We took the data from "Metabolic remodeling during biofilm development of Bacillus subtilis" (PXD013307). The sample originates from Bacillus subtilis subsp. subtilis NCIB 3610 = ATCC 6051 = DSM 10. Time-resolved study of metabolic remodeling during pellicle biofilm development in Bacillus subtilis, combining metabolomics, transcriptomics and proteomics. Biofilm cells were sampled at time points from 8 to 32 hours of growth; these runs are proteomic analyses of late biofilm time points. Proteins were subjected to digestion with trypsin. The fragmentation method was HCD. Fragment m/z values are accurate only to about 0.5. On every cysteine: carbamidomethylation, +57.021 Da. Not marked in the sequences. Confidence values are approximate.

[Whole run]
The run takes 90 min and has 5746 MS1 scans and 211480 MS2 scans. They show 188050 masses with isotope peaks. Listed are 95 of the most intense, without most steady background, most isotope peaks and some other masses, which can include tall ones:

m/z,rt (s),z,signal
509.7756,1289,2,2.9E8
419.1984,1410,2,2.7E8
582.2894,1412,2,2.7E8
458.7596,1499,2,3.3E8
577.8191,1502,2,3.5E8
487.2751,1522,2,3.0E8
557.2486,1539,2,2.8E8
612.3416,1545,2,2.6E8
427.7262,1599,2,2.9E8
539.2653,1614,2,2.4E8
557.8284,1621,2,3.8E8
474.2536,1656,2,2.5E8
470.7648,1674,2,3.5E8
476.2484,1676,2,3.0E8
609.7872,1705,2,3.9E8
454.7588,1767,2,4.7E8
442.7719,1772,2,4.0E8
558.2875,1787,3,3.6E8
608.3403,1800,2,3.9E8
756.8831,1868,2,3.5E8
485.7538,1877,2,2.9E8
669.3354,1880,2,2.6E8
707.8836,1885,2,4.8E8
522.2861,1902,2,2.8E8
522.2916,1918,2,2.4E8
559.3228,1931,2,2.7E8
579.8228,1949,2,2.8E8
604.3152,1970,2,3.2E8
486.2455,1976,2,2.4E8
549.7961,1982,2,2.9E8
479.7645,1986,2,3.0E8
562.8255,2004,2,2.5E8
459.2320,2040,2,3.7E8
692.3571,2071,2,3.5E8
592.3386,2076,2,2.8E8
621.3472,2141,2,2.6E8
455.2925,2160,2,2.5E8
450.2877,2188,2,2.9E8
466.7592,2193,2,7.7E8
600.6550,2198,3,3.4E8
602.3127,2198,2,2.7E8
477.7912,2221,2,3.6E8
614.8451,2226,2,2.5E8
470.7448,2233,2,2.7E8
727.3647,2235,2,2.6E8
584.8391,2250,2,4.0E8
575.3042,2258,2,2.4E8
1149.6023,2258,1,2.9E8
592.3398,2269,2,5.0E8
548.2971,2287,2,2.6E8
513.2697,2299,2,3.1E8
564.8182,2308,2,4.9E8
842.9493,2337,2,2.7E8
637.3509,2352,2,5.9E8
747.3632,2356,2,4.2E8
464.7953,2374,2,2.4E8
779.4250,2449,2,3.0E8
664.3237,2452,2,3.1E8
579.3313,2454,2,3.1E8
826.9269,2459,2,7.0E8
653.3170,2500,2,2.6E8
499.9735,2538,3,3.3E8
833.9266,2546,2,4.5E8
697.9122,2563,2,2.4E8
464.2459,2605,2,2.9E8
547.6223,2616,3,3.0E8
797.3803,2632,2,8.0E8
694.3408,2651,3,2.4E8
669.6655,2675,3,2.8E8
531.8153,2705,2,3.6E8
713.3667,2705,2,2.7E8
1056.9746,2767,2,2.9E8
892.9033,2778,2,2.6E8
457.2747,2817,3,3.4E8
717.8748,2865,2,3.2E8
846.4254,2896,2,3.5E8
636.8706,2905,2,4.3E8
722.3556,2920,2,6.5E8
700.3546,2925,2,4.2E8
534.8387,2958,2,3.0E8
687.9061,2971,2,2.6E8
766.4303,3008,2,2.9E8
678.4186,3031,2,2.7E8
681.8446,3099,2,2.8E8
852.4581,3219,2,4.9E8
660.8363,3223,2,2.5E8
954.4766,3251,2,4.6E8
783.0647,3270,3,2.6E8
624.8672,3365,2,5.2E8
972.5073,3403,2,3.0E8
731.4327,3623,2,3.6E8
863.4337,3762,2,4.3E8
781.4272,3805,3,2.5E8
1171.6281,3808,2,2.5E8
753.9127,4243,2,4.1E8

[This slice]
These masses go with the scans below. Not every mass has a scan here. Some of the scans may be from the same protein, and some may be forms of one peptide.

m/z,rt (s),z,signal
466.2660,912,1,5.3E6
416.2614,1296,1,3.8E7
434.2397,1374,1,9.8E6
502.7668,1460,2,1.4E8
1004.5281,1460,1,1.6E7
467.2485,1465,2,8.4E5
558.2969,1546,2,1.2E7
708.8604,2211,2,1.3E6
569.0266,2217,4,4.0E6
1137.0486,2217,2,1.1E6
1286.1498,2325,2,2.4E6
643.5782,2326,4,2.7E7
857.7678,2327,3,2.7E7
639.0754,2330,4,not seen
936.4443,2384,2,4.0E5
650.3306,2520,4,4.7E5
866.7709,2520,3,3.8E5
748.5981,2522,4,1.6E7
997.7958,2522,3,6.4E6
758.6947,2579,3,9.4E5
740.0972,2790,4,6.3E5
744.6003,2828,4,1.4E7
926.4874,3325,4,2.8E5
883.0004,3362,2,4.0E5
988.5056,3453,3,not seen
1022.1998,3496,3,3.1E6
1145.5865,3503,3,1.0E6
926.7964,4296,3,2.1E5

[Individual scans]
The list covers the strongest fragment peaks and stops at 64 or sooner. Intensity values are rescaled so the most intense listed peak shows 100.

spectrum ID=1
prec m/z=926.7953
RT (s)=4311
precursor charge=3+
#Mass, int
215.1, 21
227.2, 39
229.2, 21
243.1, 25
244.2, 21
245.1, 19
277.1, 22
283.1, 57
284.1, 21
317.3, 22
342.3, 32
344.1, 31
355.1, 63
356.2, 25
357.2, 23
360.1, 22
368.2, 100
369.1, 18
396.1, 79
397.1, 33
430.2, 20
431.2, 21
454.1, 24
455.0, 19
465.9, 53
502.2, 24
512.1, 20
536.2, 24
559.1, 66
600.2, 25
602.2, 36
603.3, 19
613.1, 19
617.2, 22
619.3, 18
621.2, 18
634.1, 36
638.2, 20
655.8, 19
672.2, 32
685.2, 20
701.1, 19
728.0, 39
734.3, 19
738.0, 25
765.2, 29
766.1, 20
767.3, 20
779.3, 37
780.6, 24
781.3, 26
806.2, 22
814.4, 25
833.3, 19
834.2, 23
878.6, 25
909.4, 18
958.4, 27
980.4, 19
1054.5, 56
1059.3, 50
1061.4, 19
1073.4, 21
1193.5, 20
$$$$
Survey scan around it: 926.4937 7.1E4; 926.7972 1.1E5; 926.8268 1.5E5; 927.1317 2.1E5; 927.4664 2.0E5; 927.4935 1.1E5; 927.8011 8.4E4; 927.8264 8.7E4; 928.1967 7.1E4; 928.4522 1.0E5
Assignment: [Gln->pyro-Glu]-QGNIYIYPEQVYFNSTLYGDLGLK
Conf.: 0.90
Source protein: Iron-uptake system-binding protein (feuA, P40409)
Assignments: 317.3 = y3; 430.2 = y4; 602.2 = y6; 765.2 = y7; 878.6 = y8; 1054.5 = y18^2+; 283.1 = b3; 396.1 = b4; 559.1 = b5; 672.2 = b6; 1061.4 = b9; 243.1 = y2-NH3

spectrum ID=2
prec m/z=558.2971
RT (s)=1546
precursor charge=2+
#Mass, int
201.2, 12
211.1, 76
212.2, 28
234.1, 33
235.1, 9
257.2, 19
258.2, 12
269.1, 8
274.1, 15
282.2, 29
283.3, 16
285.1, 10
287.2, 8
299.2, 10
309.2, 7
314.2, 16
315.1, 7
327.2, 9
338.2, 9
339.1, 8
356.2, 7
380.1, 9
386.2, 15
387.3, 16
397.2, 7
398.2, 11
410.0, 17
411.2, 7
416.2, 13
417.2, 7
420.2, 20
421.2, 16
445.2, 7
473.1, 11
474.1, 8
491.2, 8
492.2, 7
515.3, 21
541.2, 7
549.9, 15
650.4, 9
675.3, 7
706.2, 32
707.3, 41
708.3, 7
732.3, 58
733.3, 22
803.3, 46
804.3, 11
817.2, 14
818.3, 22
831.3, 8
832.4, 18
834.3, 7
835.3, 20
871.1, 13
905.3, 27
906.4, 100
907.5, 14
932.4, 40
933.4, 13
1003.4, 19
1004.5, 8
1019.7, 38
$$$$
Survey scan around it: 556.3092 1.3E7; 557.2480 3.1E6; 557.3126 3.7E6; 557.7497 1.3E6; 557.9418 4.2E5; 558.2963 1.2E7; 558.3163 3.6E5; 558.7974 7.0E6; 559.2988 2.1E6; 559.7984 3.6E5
Assignment: PLAQGGTAWSK
Conf.: 0.99
Source protein: Iron-uptake system-binding protein (feuA, P40409)
Assignments: 234.1 = y2; 420.2 = y3; 491.2 = y4; 706.2 = y7; 834.3 = y8; 905.3 = y9; 211.1 = b2; 282.2 = b3; 410.0 = b4; 473.1 = y4-H2O; 817.2 = y8-NH3

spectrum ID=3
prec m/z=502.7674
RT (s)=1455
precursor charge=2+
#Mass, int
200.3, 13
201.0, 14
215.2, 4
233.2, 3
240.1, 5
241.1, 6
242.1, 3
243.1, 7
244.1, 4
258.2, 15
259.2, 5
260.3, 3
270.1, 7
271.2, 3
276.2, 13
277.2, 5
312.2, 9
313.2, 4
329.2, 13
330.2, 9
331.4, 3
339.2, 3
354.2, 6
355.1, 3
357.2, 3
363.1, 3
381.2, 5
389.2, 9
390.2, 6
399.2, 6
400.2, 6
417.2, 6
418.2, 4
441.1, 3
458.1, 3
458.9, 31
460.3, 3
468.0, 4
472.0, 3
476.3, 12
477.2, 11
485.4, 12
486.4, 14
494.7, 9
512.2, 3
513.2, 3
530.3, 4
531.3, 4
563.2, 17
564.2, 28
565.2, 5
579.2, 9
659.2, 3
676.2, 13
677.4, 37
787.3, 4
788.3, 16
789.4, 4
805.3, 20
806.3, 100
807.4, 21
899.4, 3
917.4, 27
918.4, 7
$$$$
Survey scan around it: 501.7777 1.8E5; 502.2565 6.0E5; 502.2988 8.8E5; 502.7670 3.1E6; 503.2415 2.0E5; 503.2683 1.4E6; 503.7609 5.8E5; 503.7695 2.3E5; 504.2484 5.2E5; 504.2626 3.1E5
Assignment: AQELSSLEK
Conf.: 0.99
Source protein: Iron-uptake system-binding protein (feuA, P40409)
Assignments: 276.2 = y2; 389.2 = y3; 476.3 = y4; 563.2 = y5; 676.2 = y6; 805.3 = y7; 200.3 = b2; 329.2 = b3; 258.2 = y2-H2O; 788.3 = y7-NH3; 312.2 = b3-NH3; 512.2 = b5-NH3; 789.4 = y7-NH3 13C

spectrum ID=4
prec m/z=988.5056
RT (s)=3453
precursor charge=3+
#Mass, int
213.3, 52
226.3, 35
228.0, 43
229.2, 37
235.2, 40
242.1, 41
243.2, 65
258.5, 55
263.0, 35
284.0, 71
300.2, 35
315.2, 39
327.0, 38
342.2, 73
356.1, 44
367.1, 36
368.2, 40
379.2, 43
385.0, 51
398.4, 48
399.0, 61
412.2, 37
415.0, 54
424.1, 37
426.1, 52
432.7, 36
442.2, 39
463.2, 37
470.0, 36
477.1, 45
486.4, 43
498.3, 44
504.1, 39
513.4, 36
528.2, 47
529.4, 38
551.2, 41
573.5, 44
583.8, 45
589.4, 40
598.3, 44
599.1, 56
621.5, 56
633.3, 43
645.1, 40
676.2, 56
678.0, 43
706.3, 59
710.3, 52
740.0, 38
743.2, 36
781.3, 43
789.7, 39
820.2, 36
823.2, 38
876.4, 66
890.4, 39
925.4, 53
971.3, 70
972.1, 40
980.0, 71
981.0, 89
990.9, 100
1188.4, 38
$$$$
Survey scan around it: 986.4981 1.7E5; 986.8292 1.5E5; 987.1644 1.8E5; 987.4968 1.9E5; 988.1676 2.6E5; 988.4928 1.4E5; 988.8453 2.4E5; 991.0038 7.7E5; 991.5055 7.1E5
Assignment: no reliable match

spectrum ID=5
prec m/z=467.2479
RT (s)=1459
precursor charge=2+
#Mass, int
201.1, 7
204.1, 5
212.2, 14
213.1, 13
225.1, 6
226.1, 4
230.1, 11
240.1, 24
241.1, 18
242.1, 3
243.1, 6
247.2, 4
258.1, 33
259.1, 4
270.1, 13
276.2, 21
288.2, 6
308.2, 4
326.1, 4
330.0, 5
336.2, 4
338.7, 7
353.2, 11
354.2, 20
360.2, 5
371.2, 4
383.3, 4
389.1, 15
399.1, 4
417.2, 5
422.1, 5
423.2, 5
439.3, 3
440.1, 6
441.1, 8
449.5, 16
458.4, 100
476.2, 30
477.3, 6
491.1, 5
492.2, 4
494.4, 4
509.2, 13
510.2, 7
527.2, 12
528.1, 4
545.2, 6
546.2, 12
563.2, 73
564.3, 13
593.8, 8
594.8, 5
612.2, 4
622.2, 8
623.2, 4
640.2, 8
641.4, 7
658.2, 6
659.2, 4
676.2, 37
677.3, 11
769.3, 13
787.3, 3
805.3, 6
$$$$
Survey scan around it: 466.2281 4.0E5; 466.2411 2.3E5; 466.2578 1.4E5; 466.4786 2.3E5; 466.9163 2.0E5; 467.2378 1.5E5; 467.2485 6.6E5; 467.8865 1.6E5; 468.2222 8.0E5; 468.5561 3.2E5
Relative to scan 3, the neutral mass is about 71.04 Da lighter. Recurring here: scan 3's y2, y3, y4, y5, y6 and y7. Shifted by that mass: that scan's b3 to 258.1 (b2 here).
Assignment: QELSSLEK
Conf.: 0.99
Source protein: Iron-uptake system-binding protein (feuA, P40409)
Assignments: 276.2 = y2; 389.1 = y3; 476.2 = y4; 563.2 = y5; 676.2 = y6; 805.3 = y7; 258.1 = b2; 546.2 = y5-NH3; 240.1 = b2-H2O; 353.2 = b3-H2O; 354.2 = b3-NH3; 440.1 = b4-H2O; 441.1 = b4-NH3; 527.2 = b5-H2O; 640.2 = b6-H2O; 769.3 = b7-H2O; 230.1 = a2; 458.4 = p-H2O^2+; 477.3 = y4 13C; 564.3 = y5 13C; 677.3 = y6 13C

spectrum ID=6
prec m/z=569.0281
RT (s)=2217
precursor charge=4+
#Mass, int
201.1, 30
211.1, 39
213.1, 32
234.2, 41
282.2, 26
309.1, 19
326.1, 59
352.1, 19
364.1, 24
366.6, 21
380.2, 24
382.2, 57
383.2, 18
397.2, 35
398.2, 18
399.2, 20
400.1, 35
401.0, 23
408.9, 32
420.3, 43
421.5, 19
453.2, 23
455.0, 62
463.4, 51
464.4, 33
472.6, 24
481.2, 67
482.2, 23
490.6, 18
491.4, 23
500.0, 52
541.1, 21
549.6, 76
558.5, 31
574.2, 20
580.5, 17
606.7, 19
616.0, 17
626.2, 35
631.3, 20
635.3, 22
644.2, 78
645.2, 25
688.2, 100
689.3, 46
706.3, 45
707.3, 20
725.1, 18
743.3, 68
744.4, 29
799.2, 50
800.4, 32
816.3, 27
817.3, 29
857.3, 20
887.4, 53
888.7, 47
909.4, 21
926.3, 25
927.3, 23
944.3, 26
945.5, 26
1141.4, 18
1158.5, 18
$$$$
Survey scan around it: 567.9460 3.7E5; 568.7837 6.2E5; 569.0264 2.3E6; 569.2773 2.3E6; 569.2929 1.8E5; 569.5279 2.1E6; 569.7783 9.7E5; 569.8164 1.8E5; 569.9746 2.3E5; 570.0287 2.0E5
Against scan 2, this peptide measures about 1157.50 Da heavier. The peaks in common include that scan's y2, y3, y4 and y7.
Assignment: EDHVYVNSVDPLAQGGTAWSK
Conf.: 0.99
Source protein: Iron-uptake system-binding protein (feuA, P40409)
Assignments: 234.2 = y2; 420.3 = y3; 491.4 = y4; 706.3 = y7; 558.5 = y11^2+; 616.0 = y12^2+; 382.2 = b3; 481.2 = b4; 644.2 = b5; 743.3 = b6; 857.3 = b7; 944.3 = b8; 1158.5 = b10; 574.2 = y5-H2O; 816.3 = y8-H2O; 364.1 = b3-H2O; 1141.4 = b10-NH3; 453.2 = a4 or y9^2+; 383.2 = b3 13C; 482.2 = b4 13C; 645.2 = b5 13C; 707.3 = y7 13C; 744.4 = b6 13C

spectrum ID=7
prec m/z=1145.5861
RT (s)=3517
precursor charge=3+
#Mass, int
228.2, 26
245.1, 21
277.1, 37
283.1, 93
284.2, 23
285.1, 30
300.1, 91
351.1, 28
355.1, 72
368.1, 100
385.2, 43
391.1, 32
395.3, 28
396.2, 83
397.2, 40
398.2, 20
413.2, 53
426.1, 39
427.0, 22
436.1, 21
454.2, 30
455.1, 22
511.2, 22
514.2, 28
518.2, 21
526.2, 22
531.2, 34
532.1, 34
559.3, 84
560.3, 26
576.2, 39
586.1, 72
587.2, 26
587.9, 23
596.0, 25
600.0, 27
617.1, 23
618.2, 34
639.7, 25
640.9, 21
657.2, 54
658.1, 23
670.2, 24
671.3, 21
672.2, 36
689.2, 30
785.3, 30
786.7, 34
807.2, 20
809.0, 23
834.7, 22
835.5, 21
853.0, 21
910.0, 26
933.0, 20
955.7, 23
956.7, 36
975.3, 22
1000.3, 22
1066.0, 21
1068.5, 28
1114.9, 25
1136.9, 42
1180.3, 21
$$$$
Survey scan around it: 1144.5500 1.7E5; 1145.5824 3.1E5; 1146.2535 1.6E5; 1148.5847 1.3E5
Assignment: QGNIYIYPEQVYFNSTLYGDLGLKAPNEVK at M+1
Conf.: 0.85
Source protein: Iron-uptake system-binding protein (feuA, P40409)
Assignments: 245.1 = y4^2+; 586.1 = y5; 657.2 = y6; 785.3 = y7; 1068.5 = y10; 853.0 = y16^2+; 910.0 = y17^2+; 1114.9 = y20^2+; 300.1 = b3; 413.2 = b4; 576.2 = b5; 689.2 = b6; 587.2 = y5 13C; 658.1 = y6 13C

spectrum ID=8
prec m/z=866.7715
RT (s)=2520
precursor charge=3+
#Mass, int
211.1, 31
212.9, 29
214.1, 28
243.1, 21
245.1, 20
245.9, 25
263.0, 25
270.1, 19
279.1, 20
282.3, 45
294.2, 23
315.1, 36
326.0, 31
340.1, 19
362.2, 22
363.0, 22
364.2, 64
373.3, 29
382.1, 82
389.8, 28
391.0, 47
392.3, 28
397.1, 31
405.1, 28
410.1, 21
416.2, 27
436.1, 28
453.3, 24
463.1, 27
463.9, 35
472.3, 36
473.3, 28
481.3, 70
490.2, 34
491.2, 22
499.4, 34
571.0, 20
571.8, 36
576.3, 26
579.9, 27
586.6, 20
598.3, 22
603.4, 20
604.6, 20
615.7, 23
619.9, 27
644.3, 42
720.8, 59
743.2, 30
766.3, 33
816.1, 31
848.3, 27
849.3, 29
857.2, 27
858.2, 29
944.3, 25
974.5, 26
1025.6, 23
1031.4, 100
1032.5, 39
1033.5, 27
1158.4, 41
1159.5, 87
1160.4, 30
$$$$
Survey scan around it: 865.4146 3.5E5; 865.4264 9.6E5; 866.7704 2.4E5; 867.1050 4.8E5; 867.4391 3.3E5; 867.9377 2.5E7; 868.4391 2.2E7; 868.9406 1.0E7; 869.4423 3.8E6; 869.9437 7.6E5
Relative to scan 6, the neutral mass is about 325.21 Da heavier. Recurring here: that scan's b3, b5, b6, b7, b8 and b10. Moved by the same mass: that scan's y4 to 816.1 (y6 here), y7 to 1031.4 (y9 here).
Assignment: EDHVYVNSVDPLAQGGTAWSK[Butyryl]VR
Conf.: 0.85
Source protein: Iron-uptake system-binding protein (feuA, P40409)
Assignments: 472.3 = y3; 373.3 = y5^2+; 816.1 = y6; 974.5 = y8; 1031.4 = y9; 1159.5 = y10; 615.7 = y11^2+; 245.1 = b2; 382.1 = b3; 644.3 = b5; 743.2 = b6; 857.2 = b7; 944.3 = b8; 1158.4 = b10; 579.9 = b10^2+; 463.1 = b4-H2O; 481.3 = b4 or y13^3+; 720.8 = y13^2+ or b13^2+; 1032.5 = y9 13C; 1160.4 = y10 13C

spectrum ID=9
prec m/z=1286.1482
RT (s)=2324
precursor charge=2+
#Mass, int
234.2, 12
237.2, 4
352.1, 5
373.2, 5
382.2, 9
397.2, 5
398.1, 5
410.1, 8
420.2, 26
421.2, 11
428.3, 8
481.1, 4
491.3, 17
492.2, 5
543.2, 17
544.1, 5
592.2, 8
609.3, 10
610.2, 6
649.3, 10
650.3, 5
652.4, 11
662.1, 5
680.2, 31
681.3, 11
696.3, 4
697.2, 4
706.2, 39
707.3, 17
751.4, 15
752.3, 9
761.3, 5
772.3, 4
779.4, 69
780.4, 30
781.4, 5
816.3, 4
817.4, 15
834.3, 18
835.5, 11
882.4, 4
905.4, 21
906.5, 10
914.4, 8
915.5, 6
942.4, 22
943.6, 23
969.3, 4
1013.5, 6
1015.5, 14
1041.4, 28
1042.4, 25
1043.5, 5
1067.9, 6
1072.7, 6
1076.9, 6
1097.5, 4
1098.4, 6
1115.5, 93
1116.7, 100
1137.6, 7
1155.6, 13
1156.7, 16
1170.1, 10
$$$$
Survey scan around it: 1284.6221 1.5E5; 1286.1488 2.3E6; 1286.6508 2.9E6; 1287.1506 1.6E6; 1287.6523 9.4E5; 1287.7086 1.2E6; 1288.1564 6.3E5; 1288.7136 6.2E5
Compared with scan 6, this peptide measures about 298.20 Da heavier. Shared peaks include that scan's y2, y3, y4 and y7. Moved by the same mass: that scan's b3 to 680.2 (b6 here), b4 to 779.4 (b7 here), b5 to 942.4 (b8 here), b6 to 1041.4 (b9 here), b7 to 1155.6 (b10 here).
Assignment: AVKEDHVYVNSVDPLAQGGTAWSK
Conf.: 0.99
Source protein: Iron-uptake system-binding protein (feuA, P40409)
Assignments: 234.2 = y2; 420.2 = y3; 491.3 = y4; 592.2 = y5; 649.3 = y6; 706.2 = y7; 834.3 = y8; 905.4 = y9; 1115.5 = y11; 1015.5 = y19^2+; 1072.7 = y20^2+; 428.3 = b4; 543.2 = b5; 680.2 = b6; 779.4 = b7; 942.4 = b8; 1041.4 = b9; 1155.6 = b10; 816.3 = y8-H2O; 817.4 = y8-NH3; 1097.5 = y11-H2O; 410.1 = b4-H2O; 761.3 = b7-H2O; 1137.6 = b10-H2O; 652.4 = a6; 751.4 = a7; 914.4 = a8; 1013.5 = a9; 492.2 = y4 13C; 544.1 = b5 13C; 650.3 = y6 13C; 681.3 = b6 13C; 707.3 = y7 13C; 780.4 = b7 13C; 835.5 = y8 13C; 906.5 = y9 13C

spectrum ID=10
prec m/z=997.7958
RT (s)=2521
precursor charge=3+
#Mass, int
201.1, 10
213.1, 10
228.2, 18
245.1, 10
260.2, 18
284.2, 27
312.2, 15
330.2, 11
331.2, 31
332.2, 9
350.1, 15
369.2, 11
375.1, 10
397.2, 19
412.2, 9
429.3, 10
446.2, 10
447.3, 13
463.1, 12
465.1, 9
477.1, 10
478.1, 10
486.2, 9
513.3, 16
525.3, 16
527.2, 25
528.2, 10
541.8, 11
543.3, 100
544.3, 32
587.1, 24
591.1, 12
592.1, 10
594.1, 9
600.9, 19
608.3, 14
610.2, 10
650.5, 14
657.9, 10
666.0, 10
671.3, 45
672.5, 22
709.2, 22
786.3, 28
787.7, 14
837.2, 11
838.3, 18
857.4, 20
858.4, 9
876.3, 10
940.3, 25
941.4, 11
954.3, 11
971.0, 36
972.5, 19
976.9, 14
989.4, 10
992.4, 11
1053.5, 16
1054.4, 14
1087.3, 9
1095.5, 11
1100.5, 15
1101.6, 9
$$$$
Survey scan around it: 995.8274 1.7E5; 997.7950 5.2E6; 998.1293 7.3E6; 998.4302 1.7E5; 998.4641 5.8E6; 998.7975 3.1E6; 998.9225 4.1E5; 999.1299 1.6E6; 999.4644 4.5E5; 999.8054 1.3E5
Assignment: LSEM[Oxidation]NPDHIFVQFSDDENADKPDALK
Conf.: 0.99
Source protein: Iron-uptake system-binding protein (feuA, P40409)
Assignments: 260.2 = y2; 331.2 = y3; 446.2 = y4; 543.3 = y5; 671.3 = y6; 786.3 = y7; 857.4 = y8; 486.2 = y9^2+; 1100.5 = y10; 608.3 = y11^2+; 709.2 = y13^2+; 201.1 = b2; 330.2 = b3; 477.1 = b4; 940.3 = b8; 1053.5 = b9; 527.2 = b9^2+; 600.9 = b10^2+; 650.5 = b11^2+; 525.3 = y5-H2O; 429.3 = y8^2+ or y4-NH3; 544.3 = y5 13C; 858.4 = y8 13C; 941.4 = b8 13C; 1101.6 = y10 13C

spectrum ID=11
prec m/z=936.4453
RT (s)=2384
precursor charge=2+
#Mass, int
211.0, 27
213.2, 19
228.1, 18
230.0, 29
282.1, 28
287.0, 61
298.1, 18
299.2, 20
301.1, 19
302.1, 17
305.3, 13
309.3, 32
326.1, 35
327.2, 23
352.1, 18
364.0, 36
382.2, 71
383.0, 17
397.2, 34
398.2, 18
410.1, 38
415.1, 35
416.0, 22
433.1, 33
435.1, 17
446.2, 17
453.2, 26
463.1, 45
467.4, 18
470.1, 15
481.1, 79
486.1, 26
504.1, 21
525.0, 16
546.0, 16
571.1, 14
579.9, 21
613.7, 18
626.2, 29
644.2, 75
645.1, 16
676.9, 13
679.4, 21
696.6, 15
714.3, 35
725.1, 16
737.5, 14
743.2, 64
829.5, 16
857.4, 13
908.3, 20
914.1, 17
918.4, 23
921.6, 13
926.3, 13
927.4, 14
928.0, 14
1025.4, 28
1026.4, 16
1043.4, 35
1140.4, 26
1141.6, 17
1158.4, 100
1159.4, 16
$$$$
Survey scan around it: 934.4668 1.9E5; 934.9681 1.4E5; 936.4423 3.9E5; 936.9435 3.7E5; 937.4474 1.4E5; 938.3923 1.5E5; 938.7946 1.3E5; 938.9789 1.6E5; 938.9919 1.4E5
Compared with scan 6, the neutral mass is about 401.21 Da lighter. Shared peaks include scan 6's b3, b4, b5, b6, b7 and b10.
Assignment: EDHVYVNSVDPLAQGGTA
Conf.: 0.99
Source protein: Iron-uptake system-binding protein (feuA, P40409)
Assignments: 433.1 = y5; 504.1 = y6; 714.3 = y8; 829.5 = y9; 382.2 = b3; 481.1 = b4; 644.2 = b5; 743.2 = b6; 857.4 = b7; 1043.4 = b9; 1158.4 = b10; 579.9 = b10^2+; 230.0 = y3-H2O; 287.0 = y4-H2O; 415.1 = y5-H2O; 486.1 = y6-H2O; 364.0 = b3-H2O; 463.1 = b4-H2O; 626.2 = b5-H2O; 926.3 = b8-H2O; 1025.4 = b9-H2O; 1140.4 = b10-H2O; 383.0 = b3 13C; 645.1 = b5 13C; 1159.4 = b10 13C

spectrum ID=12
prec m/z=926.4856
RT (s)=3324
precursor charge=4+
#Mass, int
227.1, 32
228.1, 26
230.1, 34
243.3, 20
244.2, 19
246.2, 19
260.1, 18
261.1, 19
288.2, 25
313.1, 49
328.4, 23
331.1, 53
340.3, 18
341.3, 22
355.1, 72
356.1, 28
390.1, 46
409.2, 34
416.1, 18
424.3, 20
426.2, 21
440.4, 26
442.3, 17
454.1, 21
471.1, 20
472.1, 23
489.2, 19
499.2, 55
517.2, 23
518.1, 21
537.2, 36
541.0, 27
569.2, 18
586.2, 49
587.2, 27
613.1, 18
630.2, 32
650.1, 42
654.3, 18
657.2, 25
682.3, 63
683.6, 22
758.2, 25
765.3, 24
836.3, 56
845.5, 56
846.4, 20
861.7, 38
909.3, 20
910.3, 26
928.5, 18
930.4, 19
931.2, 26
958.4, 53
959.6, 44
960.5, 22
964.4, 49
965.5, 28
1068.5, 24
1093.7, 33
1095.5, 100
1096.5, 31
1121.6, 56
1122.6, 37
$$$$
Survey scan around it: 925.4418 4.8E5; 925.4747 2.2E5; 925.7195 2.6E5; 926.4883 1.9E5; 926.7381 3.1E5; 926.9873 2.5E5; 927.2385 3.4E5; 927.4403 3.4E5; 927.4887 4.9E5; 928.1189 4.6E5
Assignment: IRQGNIYIYPEQVYFNSTLYGDLGLKAPNEVK
Conf.: 0.90
Source protein: Iron-uptake system-binding protein (feuA, P40409)
Assignments: 246.2 = y2; 489.2 = y4; 586.2 = y5; 657.2 = y6; 1068.5 = y10; 861.7 = y23^3+; 682.3 = b6; 845.5 = b7; 958.4 = b8; 1121.6 = b9; 846.4 = b7 13C; 1122.6 = b9 13C

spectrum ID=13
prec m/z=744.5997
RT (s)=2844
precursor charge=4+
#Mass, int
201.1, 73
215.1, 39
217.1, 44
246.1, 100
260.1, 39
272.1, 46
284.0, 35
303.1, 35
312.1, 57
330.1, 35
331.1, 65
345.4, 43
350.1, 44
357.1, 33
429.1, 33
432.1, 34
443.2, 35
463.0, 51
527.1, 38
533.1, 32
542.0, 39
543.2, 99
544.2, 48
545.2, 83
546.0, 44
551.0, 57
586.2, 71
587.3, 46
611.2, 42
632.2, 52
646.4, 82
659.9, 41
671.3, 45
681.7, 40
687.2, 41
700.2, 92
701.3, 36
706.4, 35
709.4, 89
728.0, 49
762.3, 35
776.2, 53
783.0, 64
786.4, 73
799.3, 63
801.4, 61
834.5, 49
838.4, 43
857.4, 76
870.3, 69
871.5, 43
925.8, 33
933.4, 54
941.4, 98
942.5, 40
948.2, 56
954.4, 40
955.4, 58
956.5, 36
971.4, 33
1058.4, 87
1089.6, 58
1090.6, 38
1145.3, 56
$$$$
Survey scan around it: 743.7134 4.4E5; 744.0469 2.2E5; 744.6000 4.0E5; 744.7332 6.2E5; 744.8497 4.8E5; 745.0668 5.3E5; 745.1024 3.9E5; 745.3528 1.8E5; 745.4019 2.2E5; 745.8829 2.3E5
Relative to scan 10, this peptide measures about 16.00 Da lighter. The peaks in common include that scan's b3, y2, y3, y5, y6, y7, y8 and y13^2+.
Assignment: LSEMNPDHIFVQFSDDENADKPDALK
Conf.: 0.99
Source protein: Iron-uptake system-binding protein (feuA, P40409)
Assignments: 260.1 = y2; 331.1 = y3; 543.2 = y5; 671.3 = y6; 786.4 = y7; 857.4 = y8; 971.4 = y9; 709.4 = y13^2+; 783.0 = y14^2+; 201.1 = b2; 330.1 = b3; 706.4 = b12^2+; 544.2 = y5 13C

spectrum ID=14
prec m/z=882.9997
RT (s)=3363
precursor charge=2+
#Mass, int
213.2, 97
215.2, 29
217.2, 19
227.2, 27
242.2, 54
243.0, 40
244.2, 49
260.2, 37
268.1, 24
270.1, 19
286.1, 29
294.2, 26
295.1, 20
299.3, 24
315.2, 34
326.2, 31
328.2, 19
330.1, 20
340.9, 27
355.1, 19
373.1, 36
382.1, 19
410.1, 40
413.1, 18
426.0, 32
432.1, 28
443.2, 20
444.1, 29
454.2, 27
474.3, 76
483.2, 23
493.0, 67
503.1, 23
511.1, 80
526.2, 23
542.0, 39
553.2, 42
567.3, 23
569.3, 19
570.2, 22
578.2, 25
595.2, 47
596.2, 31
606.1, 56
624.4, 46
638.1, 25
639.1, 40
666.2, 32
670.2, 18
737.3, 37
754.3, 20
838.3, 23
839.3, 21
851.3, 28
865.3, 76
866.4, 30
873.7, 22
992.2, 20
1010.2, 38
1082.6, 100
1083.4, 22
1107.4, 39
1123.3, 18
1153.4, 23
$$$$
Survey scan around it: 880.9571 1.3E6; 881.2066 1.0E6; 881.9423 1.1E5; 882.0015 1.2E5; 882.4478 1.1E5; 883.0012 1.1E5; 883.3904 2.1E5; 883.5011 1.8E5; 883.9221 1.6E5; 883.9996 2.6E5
Assignment: LVLQGTAPEWLLEAPK
Conf.: 0.99
Source protein: Uncharacterized metallophosphoesterase YhaO (yhaO, O07522)
Assignments: 244.2 = y2; 315.2 = y3; 1082.6 = y9; 542.0 = y9^2+; 213.2 = b2; 326.2 = b3; 454.2 = b4; 227.2 = y2-NH3; 1083.4 = y9 13C

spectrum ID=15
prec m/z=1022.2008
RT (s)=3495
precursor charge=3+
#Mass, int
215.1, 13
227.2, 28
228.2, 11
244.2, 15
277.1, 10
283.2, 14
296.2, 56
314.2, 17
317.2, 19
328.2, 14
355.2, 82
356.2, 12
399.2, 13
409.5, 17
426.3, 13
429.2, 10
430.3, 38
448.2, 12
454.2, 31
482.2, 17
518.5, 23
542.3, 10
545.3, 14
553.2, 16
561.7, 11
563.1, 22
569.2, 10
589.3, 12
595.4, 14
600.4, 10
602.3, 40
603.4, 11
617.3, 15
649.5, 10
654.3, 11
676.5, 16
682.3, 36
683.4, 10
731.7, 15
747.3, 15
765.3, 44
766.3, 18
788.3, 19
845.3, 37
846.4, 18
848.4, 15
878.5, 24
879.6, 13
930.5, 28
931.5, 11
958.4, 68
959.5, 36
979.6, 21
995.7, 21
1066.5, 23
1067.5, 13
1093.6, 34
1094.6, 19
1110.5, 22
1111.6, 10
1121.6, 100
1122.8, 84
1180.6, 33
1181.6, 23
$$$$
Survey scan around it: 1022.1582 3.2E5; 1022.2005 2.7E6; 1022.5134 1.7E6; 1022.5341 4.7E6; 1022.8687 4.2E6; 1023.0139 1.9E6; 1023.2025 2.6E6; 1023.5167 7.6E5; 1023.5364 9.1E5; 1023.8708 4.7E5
Against scan 12, this peptide measures about 638.33 Da lighter. Shared peaks include scan 12's b6, b7, b8 and b9. Moved by the same mass: that scan's y10 to 430.3 (y4 here).
Assignment: IRQGNIYIYPEQVYFNSTLYGDLGLK
Conf.: 0.99
Source protein: Iron-uptake system-binding protein (feuA, P40409)
Assignments: 317.2 = y3; 430.3 = y4; 545.3 = y5; 602.3 = y6; 765.3 = y7; 878.5 = y8; 979.6 = y9; 1066.5 = y10; 1180.6 = y11; 1110.5 = y19^2+; 569.2 = b5; 682.3 = b6; 845.3 = b7; 958.4 = b8; 1121.6 = b9; 930.5 = a8; 1093.6 = a9 or b18^2+; 603.4 = y6 13C; 683.4 = b6 13C; 766.3 = y7 13C; 846.4 = b7 13C; 879.6 = y8 13C; 959.5 = b8 13C; 1067.5 = y10 13C; 1122.8 = b9 13C; 1181.6 = y11 13C

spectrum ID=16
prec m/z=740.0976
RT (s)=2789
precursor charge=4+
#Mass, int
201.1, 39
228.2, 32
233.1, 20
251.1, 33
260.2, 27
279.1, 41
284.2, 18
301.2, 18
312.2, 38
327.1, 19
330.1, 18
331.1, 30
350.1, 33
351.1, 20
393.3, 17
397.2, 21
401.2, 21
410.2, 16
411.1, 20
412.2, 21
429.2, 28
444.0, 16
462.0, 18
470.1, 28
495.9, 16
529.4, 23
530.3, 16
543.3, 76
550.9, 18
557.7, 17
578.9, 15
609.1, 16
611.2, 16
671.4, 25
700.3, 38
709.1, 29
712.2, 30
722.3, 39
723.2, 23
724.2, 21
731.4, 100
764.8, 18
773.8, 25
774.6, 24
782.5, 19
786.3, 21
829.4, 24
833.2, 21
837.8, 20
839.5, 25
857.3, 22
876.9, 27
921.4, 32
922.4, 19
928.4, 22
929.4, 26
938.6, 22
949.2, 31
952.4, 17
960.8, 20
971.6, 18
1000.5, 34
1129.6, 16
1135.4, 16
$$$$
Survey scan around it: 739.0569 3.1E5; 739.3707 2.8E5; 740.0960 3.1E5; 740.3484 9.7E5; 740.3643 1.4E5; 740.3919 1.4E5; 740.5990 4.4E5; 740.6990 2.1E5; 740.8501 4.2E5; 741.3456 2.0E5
Assignment: no confident match

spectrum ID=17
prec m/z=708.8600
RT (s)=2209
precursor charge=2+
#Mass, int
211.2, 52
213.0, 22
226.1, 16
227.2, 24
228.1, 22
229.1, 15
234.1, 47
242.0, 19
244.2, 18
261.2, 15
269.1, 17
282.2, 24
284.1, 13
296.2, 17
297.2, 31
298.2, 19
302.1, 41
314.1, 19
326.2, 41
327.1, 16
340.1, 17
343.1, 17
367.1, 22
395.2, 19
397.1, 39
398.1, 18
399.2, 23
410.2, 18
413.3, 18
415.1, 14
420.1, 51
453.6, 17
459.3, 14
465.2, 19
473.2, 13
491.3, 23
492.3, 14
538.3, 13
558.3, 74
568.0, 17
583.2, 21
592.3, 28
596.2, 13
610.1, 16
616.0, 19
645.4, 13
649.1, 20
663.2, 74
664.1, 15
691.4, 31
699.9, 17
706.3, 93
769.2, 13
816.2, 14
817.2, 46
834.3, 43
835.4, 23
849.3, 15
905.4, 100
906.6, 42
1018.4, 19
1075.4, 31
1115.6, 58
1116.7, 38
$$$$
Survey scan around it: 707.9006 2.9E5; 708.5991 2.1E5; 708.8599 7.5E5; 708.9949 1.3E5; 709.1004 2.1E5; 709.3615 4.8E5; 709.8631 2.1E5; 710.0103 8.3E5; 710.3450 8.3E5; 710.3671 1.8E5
Compared with scan 2, this peptide measures about 301.13 Da heavier. Recurring here: that scan's y2, y3, y4, y7, y8 and y9. Shifted by that mass: that scan's b3 to 583.2 (b6 here).
Assignment: SVDPLAQGGTAWSK
Conf.: 0.99
Source protein: Iron-uptake system-binding protein (feuA, P40409)
Assignments: 234.1 = y2; 420.1 = y3; 491.3 = y4; 592.3 = y5; 706.3 = y7; 834.3 = y8; 905.4 = y9; 1018.4 = y10; 1115.6 = y11; 558.3 = y11^2+; 616.0 = y12^2+; 302.1 = b3; 399.2 = b4; 583.2 = b6; 473.2 = y4-H2O; 284.1 = b3-H2O; 699.9 = p-H2O^2+; 835.4 = y8 13C; 906.6 = y9 13C; 1116.7 = y11 13C

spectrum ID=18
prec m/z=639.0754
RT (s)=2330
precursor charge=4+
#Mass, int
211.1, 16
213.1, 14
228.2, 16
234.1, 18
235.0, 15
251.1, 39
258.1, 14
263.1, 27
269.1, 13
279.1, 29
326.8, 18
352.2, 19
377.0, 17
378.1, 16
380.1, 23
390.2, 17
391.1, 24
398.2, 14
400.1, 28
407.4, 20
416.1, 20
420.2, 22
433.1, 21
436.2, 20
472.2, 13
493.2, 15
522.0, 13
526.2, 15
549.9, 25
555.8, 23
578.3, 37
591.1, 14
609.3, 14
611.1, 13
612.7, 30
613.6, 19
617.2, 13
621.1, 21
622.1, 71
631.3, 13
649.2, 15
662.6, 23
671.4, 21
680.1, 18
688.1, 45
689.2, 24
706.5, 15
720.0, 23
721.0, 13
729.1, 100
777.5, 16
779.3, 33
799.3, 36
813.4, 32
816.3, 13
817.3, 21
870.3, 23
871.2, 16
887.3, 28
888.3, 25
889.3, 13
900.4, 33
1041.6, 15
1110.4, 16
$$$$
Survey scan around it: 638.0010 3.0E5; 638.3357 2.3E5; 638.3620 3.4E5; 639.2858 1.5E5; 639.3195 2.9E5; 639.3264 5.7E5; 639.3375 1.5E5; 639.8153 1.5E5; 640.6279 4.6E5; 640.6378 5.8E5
Assignment: none found

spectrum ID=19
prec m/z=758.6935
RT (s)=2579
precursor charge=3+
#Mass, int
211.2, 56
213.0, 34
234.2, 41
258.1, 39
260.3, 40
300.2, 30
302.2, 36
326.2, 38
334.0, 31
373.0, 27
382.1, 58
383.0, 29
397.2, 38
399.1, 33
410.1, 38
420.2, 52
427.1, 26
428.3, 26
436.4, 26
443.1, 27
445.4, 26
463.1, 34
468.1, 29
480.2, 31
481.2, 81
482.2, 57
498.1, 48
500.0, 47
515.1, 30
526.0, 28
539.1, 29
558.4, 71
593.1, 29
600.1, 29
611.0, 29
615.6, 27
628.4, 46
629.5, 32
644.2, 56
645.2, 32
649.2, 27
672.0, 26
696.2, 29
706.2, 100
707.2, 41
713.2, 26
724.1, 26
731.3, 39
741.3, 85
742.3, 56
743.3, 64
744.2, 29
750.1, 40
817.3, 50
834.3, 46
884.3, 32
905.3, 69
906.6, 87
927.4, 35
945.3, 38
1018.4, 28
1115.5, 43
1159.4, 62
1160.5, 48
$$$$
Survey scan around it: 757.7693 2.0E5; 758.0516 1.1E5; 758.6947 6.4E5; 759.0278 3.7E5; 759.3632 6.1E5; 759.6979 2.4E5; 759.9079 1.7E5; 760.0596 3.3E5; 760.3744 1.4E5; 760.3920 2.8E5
Relative to scan 6, the neutral mass is about 0.98 Da heavier. Recurring here: that scan's b3, b4, b5, b6, y2, y3, y7 and y11^2+.
Assignment: EDHVYVN[Deamidated]SVDPLAQGGTAWSK
Conf.: 0.85
Source protein: Iron-uptake system-binding protein (feuA, P40409)
Assignments: 234.2 = y2; 420.2 = y3; 649.2 = y6; 706.2 = y7; 834.3 = y8; 905.3 = y9; 1018.4 = y10; 1115.5 = y11; 558.4 = y11^2+; 382.1 = b3; 481.2 = b4; 644.2 = b5; 743.3 = b6; 945.3 = b8; 1159.4 = b10; 707.2 = y7 13C; 744.2 = b6 13C; 1160.5 = b10 13C

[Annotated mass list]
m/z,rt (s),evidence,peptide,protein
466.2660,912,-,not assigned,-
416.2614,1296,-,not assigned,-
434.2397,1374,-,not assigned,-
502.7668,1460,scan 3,AQELSSLEK,feuA
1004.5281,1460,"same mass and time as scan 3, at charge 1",AQELSSLEK,feuA
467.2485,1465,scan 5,QELSSLEK,feuA
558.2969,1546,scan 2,PLAQGGTAWSK,feuA
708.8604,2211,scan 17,SVDPLAQGGTAWSK,feuA
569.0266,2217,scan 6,EDHVYVNSVDPLAQGGTAWSK,feuA
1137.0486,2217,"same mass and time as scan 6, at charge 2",EDHVYVNSVDPLAQGGTAWSK,feuA
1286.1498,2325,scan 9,AVKEDHVYVNSVDPLAQGGTAWSK,feuA
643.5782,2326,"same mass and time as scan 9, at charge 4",AVKEDHVYVNSVDPLAQGGTAWSK,feuA
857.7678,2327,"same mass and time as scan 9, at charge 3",AVKEDHVYVNSVDPLAQGGTAWSK,feuA
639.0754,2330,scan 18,not assigned,-
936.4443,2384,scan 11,EDHVYVNSVDPLAQGGTA,feuA
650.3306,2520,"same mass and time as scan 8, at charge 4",EDHVYVNSVDPLAQGGTAWSK[Butyryl]VR,feuA
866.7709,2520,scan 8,EDHVYVNSVDPLAQGGTAWSK[Butyryl]VR,feuA
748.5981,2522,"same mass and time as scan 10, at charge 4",LSEM[Oxidation]NPDHIFVQFSDDENADKPDALK,feuA
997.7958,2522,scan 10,LSEM[Oxidation]NPDHIFVQFSDDENADKPDALK,feuA
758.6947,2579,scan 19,EDHVYVN[Deamidated]SVDPLAQGGTAWSK,feuA
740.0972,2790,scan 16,not assigned,-
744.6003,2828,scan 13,LSEMNPDHIFVQFSDDENADKPDALK,feuA
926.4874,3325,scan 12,IRQGNIYIYPEQVYFNSTLYGDLGLKAPNEVK,feuA
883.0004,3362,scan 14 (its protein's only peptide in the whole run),LVLQGTAPEWLLEAPK,yhaO (rests on one peptide)
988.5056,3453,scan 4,not assigned,-
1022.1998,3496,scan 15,IRQGNIYIYPEQVYFNSTLYGDLGLK,feuA
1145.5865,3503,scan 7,QGNIYIYPEQVYFNSTLYGDLGLKAPNEVK at M+1,feuA
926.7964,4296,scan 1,[Gln->pyro-Glu]-QGNIYIYPEQVYFNSTLYGDLGLK,feuA

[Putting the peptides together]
- Scans 1, 2, 3, 5, 6, 7, 8, 9, 10, 11, 12, 13, 15, 17 and 19: 13 peptides of Iron-uptake system-binding protein (feuA, P40409). These scans cover residues 198-229, 233-267 and 280-305 of its 317 residues.